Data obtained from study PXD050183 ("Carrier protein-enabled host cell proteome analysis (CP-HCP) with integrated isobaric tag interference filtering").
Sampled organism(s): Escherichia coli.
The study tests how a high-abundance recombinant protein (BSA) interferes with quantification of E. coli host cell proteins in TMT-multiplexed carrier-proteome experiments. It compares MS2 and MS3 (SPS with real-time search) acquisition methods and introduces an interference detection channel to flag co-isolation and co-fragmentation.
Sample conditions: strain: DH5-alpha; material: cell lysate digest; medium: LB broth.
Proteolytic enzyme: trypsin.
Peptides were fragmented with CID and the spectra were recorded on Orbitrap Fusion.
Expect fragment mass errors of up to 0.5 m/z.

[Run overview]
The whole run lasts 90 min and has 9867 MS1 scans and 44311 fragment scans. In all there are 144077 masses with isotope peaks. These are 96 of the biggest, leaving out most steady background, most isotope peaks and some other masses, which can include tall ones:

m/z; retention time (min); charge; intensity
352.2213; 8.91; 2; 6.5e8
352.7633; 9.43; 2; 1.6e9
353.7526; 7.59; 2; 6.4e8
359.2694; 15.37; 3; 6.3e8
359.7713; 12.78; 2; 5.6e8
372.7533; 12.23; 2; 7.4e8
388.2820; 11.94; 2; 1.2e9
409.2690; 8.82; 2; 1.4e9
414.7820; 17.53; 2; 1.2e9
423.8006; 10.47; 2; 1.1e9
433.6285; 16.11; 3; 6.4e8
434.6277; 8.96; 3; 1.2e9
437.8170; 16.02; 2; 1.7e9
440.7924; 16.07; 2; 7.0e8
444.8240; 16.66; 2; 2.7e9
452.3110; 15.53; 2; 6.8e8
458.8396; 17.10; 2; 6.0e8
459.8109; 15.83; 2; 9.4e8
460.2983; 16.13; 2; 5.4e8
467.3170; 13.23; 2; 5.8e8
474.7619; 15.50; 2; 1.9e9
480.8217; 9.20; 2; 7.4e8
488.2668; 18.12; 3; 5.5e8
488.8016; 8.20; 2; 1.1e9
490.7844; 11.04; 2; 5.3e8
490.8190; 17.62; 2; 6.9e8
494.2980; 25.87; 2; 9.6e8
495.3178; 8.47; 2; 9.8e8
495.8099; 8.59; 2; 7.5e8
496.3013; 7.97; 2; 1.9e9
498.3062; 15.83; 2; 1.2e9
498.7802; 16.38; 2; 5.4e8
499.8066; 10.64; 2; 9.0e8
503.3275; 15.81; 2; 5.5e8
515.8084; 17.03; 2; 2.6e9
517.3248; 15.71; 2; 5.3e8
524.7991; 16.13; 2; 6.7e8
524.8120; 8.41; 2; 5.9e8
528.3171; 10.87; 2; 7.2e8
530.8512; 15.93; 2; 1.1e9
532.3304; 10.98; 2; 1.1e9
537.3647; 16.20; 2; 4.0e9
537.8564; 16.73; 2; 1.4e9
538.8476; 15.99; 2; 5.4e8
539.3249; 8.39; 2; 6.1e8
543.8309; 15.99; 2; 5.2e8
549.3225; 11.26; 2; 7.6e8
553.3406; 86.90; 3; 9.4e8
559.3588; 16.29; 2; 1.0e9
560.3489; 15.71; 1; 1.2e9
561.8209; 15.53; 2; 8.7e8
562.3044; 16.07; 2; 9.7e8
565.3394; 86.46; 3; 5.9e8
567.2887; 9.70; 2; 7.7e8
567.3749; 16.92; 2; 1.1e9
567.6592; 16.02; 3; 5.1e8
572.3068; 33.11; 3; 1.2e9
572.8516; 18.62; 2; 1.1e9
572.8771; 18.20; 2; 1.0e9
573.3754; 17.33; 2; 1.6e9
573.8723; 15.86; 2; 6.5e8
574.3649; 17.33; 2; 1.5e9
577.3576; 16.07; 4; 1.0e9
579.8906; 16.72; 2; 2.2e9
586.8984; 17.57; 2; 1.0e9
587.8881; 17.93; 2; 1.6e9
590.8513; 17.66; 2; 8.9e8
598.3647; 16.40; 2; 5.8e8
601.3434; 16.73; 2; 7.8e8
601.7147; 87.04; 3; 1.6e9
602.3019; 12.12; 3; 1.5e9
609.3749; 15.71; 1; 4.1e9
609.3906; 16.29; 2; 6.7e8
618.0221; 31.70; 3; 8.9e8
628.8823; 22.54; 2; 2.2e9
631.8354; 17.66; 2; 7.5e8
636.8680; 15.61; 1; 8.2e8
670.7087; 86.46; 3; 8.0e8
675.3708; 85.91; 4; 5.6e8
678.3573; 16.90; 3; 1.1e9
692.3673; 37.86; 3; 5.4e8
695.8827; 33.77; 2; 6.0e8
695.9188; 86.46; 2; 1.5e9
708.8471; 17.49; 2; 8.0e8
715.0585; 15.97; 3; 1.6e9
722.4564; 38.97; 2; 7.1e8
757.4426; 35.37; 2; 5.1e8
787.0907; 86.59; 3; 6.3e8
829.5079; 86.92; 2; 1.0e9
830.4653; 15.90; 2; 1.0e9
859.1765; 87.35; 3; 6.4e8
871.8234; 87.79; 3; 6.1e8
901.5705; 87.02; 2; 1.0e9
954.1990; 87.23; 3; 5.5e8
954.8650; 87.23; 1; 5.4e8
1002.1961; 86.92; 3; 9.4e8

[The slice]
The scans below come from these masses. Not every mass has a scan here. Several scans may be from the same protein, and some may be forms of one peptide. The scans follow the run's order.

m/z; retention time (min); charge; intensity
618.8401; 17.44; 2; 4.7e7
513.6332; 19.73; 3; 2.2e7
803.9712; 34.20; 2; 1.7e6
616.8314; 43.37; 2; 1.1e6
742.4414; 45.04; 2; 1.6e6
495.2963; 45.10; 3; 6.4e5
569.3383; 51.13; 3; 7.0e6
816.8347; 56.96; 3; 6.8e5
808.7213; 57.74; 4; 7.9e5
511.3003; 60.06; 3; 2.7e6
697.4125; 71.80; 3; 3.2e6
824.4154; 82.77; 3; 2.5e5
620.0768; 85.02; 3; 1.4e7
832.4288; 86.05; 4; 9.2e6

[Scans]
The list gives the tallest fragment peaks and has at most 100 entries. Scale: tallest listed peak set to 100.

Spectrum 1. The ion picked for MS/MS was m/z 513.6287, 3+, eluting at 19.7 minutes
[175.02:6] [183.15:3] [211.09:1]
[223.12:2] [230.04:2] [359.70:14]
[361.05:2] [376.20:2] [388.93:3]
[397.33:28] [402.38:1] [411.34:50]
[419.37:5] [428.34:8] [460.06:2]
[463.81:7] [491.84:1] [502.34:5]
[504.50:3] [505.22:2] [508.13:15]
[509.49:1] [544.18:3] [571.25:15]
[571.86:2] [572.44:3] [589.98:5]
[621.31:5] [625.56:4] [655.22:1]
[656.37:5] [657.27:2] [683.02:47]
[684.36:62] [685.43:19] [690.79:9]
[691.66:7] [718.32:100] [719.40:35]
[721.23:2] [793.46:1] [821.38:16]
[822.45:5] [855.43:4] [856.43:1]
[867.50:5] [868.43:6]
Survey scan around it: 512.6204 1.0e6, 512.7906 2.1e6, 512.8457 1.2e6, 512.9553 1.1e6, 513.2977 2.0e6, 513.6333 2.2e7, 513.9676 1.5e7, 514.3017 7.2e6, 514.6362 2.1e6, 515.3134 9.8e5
Annotation:
ion	m/z
y1	175.02
y4	508.13
y5	621.31
y6	718.32
y6++	359.70
y7	855.43
y7++	428.34
b4	571.25
b5	684.36
b6	821.38
b6++	411.34
b9++	589.98
b10++	625.56
b11++	683.02
a5	656.37
b5 13C	685.43
y6 13C	719.40
b6 13C	822.45
y7 13C	856.43
Interpretation: [TMT6plex]-GVGQIHPIFADR (0.99)
Protein: 4-aminobutyrate aminotransferase GabT (gabT, P22256)

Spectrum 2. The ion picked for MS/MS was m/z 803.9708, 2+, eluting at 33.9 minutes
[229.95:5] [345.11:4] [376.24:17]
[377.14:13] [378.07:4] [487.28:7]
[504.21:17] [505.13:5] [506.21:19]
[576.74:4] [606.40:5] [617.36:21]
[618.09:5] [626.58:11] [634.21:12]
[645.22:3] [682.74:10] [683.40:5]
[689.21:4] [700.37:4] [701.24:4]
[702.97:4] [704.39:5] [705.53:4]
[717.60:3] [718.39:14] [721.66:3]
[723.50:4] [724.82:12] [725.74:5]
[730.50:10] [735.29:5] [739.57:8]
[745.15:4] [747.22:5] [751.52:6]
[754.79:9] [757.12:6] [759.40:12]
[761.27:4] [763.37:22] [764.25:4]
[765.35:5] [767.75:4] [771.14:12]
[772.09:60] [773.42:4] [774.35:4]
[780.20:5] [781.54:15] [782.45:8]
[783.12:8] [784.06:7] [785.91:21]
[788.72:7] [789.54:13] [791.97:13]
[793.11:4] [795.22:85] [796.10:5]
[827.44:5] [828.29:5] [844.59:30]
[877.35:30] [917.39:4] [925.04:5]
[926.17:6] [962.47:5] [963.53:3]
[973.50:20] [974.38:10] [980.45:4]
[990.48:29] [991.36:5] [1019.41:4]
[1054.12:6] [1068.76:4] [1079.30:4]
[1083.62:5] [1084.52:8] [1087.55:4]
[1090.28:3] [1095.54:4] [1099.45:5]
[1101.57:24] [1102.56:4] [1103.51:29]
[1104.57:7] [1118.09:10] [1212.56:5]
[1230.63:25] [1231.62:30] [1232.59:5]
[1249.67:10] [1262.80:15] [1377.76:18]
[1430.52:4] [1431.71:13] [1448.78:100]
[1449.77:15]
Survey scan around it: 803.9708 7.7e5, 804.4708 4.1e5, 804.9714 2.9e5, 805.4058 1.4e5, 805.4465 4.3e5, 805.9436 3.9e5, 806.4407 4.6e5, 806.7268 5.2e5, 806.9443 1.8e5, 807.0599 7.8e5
Annotation:
ion	m/z
y1	376.24
y2	504.21
y3	617.36
y4	730.50
y5	844.59
y6	973.50
y7	1101.57
y8	1230.63
b1	377.14
b2	506.21
b3	634.21
b4	763.37
b5	877.35
b6	990.48
b7	1103.51
b8	1231.62
y5-NH3	827.44
y7-H2O	1083.62
y7-NH3	1084.52
y8-H2O	1212.56
a3	606.40
a4	735.29
a6	962.47
p-H2O++	795.22
b1 13C	378.07
y2 13C	505.13
b4 13C	764.25
y6 13C	974.38
b6 13C	991.36
y7 13C	1102.56
b7 13C	1104.57
b8 13C	1232.59
Interpretation: [TMT6plex]-FEQENLLQK[TMT6plex] (0.99)
Protein: 4-aminobutyrate aminotransferase GabT (gabT, P22256)

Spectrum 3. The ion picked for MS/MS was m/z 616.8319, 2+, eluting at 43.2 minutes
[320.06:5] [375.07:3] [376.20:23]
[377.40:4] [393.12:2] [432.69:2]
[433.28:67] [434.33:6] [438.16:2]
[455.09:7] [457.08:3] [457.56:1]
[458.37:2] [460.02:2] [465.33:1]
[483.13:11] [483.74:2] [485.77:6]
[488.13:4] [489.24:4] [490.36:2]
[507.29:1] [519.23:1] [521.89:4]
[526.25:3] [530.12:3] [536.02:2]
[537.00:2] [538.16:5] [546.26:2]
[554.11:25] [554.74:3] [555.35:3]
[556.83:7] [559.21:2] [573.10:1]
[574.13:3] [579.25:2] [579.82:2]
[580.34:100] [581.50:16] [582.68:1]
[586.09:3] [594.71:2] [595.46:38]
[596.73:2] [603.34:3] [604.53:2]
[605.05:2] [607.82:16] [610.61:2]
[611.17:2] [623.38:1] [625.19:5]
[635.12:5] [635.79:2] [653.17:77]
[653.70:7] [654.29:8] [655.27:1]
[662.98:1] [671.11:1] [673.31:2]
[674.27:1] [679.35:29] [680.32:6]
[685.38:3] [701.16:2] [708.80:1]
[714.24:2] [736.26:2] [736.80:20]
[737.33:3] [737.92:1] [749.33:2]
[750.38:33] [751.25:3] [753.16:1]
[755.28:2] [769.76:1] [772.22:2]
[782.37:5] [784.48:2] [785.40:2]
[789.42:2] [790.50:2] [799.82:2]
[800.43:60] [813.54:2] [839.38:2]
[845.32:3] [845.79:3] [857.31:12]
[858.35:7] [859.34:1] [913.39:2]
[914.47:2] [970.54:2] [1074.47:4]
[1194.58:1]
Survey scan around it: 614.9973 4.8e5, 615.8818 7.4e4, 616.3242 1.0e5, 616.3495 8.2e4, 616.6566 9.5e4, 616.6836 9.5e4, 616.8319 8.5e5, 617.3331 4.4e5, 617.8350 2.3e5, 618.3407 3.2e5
Annotation:
ion	m/z
y1	376.20
y2	433.28
y3	580.34
y4	679.35
y5	750.38
y6	913.39
y7	970.54
y7++	485.77
b3	320.06
b4	483.13
b5	554.11
b6	653.17
b7	800.43
b8	857.31
b6-H2O	635.12
b7-H2O	782.37
b8-H2O	839.38
a4	455.09
a6	625.19
p-H2O++	607.82
y2 13C	434.33
y3 13C	581.50
y4 13C	680.32
y5 13C	751.25
b8 13C	858.35
Interpretation: DFGYAVFGK[TMT6plex] (0.99)
Protein: Peptidyl-prolyl cis-trans isomerase A (ppiA, P0AFL5)

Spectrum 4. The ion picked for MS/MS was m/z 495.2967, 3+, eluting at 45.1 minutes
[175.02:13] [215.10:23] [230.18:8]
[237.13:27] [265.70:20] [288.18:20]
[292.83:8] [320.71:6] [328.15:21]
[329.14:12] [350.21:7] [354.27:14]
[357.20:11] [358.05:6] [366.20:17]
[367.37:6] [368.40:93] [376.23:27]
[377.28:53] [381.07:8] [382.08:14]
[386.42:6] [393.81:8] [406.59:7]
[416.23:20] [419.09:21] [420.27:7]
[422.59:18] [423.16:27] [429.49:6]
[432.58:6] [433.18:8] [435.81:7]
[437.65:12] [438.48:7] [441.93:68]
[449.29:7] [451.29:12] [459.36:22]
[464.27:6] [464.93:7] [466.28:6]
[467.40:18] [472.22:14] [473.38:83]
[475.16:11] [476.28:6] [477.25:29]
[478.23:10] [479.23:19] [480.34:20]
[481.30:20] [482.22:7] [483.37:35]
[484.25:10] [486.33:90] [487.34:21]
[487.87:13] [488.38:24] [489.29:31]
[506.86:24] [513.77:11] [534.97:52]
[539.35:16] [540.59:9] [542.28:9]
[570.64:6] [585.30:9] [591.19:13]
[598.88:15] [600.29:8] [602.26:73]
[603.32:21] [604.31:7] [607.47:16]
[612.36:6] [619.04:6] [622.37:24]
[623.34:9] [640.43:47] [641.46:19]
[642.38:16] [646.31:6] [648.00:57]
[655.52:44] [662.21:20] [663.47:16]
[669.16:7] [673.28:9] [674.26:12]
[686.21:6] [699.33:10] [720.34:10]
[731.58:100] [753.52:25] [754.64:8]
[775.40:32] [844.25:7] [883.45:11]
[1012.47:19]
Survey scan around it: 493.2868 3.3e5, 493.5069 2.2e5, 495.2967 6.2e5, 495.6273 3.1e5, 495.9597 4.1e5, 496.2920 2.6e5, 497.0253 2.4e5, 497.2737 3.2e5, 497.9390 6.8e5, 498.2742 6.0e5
Annotation:
ion	m/z
y1	175.02
y2	288.18
y3	416.23
y5	602.26
y6	731.58
y6++	366.20
y8++	473.38
b3	539.35
b4	640.43
b5	753.52
b5++	377.28
b6++	441.93
b8++	534.97
b9++	598.88
b10++	655.52
b4-H2O	622.37
b5-H2O++	368.40
p-H2O+++	489.29
y5 13C	603.32
b4-H2O 13C	623.34
b4 13C	641.46
b5 13C	754.64
Interpretation: [TMT6plex]-VPLTIEDAQIR (0.99)
Protein: 4-aminobutyrate aminotransferase GabT (gabT, P22256)

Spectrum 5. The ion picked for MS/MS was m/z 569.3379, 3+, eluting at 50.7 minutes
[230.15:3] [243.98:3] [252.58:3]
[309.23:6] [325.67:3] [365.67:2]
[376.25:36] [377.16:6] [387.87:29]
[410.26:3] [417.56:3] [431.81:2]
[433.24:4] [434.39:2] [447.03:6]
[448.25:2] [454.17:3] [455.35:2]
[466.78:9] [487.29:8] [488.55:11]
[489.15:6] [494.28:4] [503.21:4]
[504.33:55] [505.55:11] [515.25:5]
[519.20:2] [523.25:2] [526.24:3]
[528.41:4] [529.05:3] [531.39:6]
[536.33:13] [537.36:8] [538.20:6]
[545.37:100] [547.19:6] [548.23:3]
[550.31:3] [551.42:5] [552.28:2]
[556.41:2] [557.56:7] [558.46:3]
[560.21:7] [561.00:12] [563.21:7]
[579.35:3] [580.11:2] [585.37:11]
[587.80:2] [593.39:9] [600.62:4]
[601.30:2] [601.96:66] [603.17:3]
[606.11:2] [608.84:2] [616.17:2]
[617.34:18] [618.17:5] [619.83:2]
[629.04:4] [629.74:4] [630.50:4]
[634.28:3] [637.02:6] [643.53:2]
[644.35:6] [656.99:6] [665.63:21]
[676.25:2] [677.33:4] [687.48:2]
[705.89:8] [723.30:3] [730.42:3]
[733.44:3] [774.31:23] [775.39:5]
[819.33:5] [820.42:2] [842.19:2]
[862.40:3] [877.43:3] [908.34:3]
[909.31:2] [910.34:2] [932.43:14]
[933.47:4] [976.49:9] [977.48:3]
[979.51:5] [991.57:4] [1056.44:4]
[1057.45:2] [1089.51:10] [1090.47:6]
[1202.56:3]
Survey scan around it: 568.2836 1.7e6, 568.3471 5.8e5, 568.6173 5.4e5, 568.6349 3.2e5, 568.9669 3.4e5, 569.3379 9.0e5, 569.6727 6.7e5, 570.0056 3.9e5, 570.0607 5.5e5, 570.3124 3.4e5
Against scan 2, the neutral mass is about 99.06 Da heavier. The peaks in common include scan 2's y1, y2, y3 and y4. Shifted by that mass: scan 2's b3 to 733.44 (b4 here), b4 to 862.40 (b5 here), b5 to 976.49 (b6 here), b6 to 1089.51 (b7 here), b7 to 1202.56 (b8 here).
Annotation:
ion	m/z
y1	376.25
y2	504.33
y3	617.34
y4	730.42
b4	733.44
b5	862.40
b6	976.49
b6++	488.55
b7	1089.51
b7++	545.37
b8	1202.56
b8++	601.96
b9++	665.63
b7-H2O++	536.33
y1 13C	377.16
y3 13C	618.17
b6 13C	977.48
b7 13C	1090.47
Interpretation: [TMT6plex]-VFEQENLLQK[TMT6plex] (0.99)
Protein: 4-aminobutyrate aminotransferase GabT (gabT, P22256)

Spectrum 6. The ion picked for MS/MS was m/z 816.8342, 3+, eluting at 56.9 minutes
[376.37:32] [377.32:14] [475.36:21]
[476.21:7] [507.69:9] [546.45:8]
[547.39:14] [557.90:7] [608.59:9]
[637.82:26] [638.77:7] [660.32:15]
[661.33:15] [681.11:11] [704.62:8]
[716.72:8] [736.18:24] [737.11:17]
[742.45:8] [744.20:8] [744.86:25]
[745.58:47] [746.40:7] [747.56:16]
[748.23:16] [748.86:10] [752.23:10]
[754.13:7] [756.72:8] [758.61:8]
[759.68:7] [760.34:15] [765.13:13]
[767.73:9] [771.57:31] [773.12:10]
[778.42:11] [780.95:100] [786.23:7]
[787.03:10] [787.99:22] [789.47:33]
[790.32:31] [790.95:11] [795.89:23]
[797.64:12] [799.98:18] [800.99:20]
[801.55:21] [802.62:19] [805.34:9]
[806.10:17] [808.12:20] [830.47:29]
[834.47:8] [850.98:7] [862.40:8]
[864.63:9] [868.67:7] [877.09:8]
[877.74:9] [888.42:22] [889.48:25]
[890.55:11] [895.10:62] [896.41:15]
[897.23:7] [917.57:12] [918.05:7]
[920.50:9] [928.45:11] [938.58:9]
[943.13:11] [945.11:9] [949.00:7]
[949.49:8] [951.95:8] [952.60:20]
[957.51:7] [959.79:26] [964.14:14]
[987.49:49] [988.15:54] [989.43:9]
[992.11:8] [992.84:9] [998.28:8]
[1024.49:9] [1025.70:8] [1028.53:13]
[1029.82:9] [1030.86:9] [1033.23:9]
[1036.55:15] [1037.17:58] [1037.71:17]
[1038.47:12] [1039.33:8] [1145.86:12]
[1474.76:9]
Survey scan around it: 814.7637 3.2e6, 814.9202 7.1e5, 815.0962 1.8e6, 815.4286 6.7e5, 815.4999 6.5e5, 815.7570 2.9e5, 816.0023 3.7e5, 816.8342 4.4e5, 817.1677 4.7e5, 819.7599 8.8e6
Annotation: none made
Interpretation: none found

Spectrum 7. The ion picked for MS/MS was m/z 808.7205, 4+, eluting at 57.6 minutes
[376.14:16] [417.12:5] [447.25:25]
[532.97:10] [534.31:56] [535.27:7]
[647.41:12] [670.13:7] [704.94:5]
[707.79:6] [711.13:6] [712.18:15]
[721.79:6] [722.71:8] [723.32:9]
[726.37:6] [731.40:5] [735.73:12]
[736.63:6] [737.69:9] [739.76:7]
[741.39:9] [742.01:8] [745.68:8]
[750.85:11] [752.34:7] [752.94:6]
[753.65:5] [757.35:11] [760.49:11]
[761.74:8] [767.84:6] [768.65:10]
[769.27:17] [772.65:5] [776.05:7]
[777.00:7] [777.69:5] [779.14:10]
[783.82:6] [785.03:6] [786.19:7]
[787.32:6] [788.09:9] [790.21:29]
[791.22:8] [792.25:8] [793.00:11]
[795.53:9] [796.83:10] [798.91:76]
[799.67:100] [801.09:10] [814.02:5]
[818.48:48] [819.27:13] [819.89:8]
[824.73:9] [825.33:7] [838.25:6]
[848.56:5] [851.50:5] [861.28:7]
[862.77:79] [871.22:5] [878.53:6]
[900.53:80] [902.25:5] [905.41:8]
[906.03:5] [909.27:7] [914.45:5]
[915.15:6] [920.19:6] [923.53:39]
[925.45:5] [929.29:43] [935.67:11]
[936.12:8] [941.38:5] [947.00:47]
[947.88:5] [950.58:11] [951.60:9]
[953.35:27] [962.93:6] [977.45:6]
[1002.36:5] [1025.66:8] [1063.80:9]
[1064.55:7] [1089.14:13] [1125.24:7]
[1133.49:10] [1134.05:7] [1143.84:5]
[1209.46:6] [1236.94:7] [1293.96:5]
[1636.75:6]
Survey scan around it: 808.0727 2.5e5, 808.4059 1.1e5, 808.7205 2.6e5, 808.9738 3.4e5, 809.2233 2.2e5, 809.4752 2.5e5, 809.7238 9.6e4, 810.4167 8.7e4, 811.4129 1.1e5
Annotation:
ion	m/z
y1	376.14
y2	447.25
y3	534.31
y4	647.41
y5	760.49
y11++	798.91
y12++	848.56
y13++	905.41
y22+++	935.67
b8	878.53
b9	977.45
b13++	712.18
b14++	769.27
b15++	818.48
b18++	1089.14
b21+++	824.73
b22+++	862.77
b23+++	900.53
b24+++	929.29
y3 13C	535.27
Interpretation: ISQVPTHDVGPYQNVPSK[TMT6plex]PVVILSAK[TMT6plex] (0.99)
Protein: Peptidyl-prolyl cis-trans isomerase A (ppiA, P0AFL5)

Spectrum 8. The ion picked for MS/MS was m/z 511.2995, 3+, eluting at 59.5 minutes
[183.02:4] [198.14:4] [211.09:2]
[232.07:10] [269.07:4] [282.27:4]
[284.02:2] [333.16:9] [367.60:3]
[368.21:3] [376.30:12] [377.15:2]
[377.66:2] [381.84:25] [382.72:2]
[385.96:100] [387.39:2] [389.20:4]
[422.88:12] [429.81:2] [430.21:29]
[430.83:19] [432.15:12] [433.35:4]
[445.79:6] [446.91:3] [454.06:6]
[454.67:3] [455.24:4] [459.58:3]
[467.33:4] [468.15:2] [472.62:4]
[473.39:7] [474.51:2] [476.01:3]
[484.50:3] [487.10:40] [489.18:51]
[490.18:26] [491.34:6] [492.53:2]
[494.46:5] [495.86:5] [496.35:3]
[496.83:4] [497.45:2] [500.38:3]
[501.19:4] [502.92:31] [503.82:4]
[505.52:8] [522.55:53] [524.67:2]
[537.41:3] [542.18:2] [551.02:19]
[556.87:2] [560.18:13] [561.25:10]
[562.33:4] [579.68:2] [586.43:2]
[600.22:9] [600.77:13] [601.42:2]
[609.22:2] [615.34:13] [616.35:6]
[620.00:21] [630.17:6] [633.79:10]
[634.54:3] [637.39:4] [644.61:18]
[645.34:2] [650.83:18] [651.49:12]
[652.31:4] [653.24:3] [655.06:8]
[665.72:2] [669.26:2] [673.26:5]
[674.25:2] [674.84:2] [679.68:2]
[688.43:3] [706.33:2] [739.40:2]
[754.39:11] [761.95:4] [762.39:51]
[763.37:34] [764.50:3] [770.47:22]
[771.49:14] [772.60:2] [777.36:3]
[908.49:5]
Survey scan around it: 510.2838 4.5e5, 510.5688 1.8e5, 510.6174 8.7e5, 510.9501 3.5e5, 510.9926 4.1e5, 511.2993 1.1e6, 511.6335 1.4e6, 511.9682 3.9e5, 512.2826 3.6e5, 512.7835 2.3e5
Annotation:
ion	m/z
y2	232.07
y3	333.16
y4	432.15
y5	489.18
y6	560.18
y7	673.26
y8	770.47
y8++	385.96
b3	501.19
b5	615.34
b6	762.39
b6++	381.84
b8++	487.10
b9++	522.55
b10++	551.02
b11++	600.77
b12++	650.83
b2 or b7++	430.21
b5 13C	616.35
y7 13C	674.25
y8 13C	771.49
Interpretation: [TMT6plex]-SIAGGFPLAGVTGR (0.99)
Protein: 4-aminobutyrate aminotransferase GabT (gabT, P22256)

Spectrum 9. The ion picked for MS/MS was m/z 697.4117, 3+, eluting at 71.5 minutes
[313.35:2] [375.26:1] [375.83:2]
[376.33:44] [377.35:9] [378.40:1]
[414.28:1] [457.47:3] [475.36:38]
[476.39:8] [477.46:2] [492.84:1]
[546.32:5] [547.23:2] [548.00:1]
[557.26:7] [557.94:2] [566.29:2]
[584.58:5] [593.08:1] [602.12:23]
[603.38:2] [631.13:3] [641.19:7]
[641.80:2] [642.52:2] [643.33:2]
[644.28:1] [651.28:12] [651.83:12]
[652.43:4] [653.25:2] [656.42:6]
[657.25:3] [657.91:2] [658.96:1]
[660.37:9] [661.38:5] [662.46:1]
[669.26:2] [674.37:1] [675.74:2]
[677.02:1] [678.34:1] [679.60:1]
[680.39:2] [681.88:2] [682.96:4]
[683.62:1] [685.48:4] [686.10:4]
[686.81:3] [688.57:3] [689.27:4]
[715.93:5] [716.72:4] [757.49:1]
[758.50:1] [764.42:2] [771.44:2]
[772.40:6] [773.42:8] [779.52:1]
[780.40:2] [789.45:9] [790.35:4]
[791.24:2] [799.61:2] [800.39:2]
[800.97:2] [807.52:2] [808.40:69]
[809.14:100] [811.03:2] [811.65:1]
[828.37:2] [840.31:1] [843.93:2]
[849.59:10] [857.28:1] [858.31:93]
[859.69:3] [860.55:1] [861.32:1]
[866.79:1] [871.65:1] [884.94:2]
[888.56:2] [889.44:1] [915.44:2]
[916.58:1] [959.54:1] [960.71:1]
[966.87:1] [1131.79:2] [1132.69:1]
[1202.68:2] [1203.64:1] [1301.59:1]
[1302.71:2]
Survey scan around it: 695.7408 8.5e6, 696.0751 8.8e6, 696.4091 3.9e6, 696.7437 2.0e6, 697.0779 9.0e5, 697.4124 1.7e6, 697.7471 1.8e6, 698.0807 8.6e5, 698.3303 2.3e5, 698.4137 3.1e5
Annotation:
ion	m/z
y1	376.33
y2	475.36
y3	546.32
y4	660.37
y5	789.45
b4	656.42
b9++	566.29
b10	1202.68
b10++	602.12
b11++	651.28
b12++	715.93
b14++	808.40
b15++	858.31
y5-NH3	772.40
y1 13C	377.35
y2 13C	476.39
y3 13C	547.23
b4 13C	657.25
y4 13C	661.38
y5 13C	790.35
b10 13C	1203.64
Interpretation: [TMT6plex]-TLLVTTGSEAVENAVK[TMT6plex] (0.99)
Protein: 4-aminobutyrate aminotransferase GabT (gabT, P22256)

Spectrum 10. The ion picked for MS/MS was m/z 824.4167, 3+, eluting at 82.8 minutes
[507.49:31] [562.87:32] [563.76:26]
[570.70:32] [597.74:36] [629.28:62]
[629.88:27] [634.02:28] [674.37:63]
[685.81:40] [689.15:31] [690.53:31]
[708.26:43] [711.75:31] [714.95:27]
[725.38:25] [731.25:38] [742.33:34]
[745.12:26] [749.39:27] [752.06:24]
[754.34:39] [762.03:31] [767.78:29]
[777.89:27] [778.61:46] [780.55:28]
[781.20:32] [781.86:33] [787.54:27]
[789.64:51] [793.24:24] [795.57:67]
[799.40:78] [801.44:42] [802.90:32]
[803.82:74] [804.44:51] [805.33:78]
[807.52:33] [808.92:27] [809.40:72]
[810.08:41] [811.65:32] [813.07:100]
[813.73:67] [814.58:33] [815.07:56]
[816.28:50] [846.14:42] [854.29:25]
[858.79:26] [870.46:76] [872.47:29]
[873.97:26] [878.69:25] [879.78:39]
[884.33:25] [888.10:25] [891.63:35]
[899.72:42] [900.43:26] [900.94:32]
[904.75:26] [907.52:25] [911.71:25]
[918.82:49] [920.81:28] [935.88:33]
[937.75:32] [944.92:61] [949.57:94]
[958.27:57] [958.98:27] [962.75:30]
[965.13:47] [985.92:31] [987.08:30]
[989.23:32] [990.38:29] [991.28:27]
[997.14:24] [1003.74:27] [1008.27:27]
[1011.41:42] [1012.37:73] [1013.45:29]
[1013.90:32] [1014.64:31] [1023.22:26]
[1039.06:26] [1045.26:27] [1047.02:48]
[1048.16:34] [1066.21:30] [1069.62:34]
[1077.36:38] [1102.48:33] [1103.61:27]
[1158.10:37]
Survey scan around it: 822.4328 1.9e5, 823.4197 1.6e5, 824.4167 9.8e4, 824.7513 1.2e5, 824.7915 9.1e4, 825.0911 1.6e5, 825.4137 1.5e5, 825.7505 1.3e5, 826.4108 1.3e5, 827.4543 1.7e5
Annotation:
ion	m/z
b10++	685.81
b11++	742.33
b12++	777.89
b14++	899.72
Interpretation: [TMT6plex]-ALC[Carbamidomethyl]DEHGIMLIADEVQSGAGR (0.95)
Protein: 4-aminobutyrate aminotransferase GabT (gabT, P22256)

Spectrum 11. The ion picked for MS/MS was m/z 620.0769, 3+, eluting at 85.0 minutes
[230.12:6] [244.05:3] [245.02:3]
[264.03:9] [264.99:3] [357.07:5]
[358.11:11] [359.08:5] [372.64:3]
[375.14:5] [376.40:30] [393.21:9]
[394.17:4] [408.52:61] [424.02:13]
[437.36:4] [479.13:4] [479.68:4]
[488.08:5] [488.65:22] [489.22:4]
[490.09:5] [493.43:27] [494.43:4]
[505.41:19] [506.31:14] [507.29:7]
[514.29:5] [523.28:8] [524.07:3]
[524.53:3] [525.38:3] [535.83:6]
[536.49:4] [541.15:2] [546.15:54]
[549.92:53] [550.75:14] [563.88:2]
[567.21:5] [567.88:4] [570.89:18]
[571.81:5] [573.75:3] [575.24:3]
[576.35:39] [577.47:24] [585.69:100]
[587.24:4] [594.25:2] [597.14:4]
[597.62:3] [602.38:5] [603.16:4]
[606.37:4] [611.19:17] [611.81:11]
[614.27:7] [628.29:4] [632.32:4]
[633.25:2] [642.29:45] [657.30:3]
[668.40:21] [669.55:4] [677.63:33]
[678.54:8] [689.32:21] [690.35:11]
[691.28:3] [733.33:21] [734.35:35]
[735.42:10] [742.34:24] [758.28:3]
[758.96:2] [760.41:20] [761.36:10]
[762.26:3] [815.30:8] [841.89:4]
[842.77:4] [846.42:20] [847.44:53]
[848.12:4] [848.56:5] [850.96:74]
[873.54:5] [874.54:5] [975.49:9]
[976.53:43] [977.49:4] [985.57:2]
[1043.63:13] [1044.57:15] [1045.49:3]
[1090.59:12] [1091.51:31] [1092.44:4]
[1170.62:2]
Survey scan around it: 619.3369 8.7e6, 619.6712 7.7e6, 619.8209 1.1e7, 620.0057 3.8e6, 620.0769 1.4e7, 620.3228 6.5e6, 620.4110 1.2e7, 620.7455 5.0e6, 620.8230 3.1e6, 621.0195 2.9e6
Annotation:
ion	m/z
y1	376.40
y2	505.41
y3	576.35
y4	689.32
y5	760.41
y6	873.54
y8	1043.63
b3++	408.52
b5	985.57
b5++	493.43
b6++	549.92
b7++	585.69
b8++	642.29
b9++	677.63
y9-H2O++	570.89
b9-H2O++	668.40
y4 13C	690.35
y5 13C	761.36
Interpretation: [TMT6plex]-LK[TMT6plex]DGLLAIAEK[TMT6plex] (0.99)
Protein: 4-aminobutyrate aminotransferase GabT (gabT, P22256)

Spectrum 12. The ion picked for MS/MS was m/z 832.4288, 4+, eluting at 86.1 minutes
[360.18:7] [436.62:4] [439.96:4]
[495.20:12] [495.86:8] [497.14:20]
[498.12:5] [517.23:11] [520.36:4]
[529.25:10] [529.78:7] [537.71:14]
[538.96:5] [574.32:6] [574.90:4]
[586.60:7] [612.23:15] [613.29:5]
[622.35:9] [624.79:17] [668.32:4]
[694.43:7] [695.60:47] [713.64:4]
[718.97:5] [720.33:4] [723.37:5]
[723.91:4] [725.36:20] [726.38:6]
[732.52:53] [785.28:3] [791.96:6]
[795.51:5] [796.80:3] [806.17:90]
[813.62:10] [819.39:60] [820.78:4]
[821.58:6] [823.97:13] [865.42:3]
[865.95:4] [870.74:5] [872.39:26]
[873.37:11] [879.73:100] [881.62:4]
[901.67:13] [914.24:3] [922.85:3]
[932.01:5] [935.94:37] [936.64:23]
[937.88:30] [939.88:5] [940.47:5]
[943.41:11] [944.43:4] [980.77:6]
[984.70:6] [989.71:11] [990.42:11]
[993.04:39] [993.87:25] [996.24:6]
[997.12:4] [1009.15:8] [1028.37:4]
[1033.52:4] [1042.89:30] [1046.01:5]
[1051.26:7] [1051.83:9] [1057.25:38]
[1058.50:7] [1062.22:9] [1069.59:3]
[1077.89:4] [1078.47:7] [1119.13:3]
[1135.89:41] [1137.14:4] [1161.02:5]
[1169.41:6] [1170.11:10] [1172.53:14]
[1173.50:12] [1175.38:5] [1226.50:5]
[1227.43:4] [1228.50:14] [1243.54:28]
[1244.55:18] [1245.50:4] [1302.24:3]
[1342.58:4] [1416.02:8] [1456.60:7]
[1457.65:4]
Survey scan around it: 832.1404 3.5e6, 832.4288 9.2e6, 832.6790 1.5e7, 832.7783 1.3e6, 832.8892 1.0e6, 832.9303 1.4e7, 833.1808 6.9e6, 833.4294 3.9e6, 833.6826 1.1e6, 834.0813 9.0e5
Annotation:
ion	m/z
y3	360.18
y4	497.14
y5	612.23
y6	725.36
y7	872.39
y8	943.41
y9++	529.25
y10	1172.53
y11	1243.54
y12	1342.58
y13	1456.60
b3	517.23
b5++	495.20
b7++	574.32
b8++	624.79
b9++	668.32
b10++	732.52
b11++	806.17
b12++	879.73
b13++	935.94
b14++	993.04
b15++	1042.89
b17++	1135.89
b19++	1228.50
b25+++	1051.83
y11-NH3	1226.50
b6-H2O	1058.50
y11++ or y16+++	622.35
y4 13C	498.12
y5 13C	613.29
y6 13C	726.38
y7 13C	873.37
y8 13C	944.43
y10 13C	1173.50
y11-NH3 13C	1227.43
y11 13C	1244.55
y13 13C	1457.65
Interpretation: [TMT6plex]-TADK[TMT6plex]DSATSQFFINVADNAFLDHGQR (0.99)
Protein: Peptidyl-prolyl cis-trans isomerase A (ppiA, P0AFL5)

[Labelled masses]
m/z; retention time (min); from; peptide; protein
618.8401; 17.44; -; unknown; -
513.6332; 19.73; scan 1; [TMT6plex]-GVGQIHPIFADR; gabT
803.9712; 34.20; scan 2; [TMT6plex]-FEQENLLQK[TMT6plex]; gabT
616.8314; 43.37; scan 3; DFGYAVFGK[TMT6plex]; ppiA
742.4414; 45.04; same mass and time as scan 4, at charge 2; [TMT6plex]-VPLTIEDAQIR; gabT
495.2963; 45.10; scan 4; [TMT6plex]-VPLTIEDAQIR; gabT
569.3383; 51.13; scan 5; [TMT6plex]-VFEQENLLQK[TMT6plex]; gabT
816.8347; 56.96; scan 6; unknown; -
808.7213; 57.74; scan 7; ISQVPTHDVGPYQNVPSK[TMT6plex]PVVILSAK[TMT6plex]; ppiA
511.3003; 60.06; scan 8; [TMT6plex]-SIAGGFPLAGVTGR; gabT
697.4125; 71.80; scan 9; [TMT6plex]-TLLVTTGSEAVENAVK[TMT6plex]; gabT
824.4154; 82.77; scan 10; [TMT6plex]-ALC[Carbamidomethyl]DEHGIMLIADEVQSGAGR; gabT
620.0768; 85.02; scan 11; [TMT6plex]-LK[TMT6plex]DGLLAIAEK[TMT6plex]; gabT
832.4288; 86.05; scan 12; [TMT6plex]-TADK[TMT6plex]DSATSQFFINVADNAFLDHGQR; ppiA

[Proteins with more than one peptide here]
- Scans 1, 2, 4, 5, 8, 9, 10 and 11: 8 peptides of 4-aminobutyrate aminotransferase GabT (gabT, P22256). These scans cover residues 18-29, 105-120, 227-247, 269-282, 314-323, 331-341 and 401-411 of its 426 residues.
- Scans 3, 7 and 12: 3 peptides of Peptidyl-prolyl cis-trans isomerase A (ppiA, P0AFL5). These scans cover residues 117-151 and 162-187 of its 190 residues.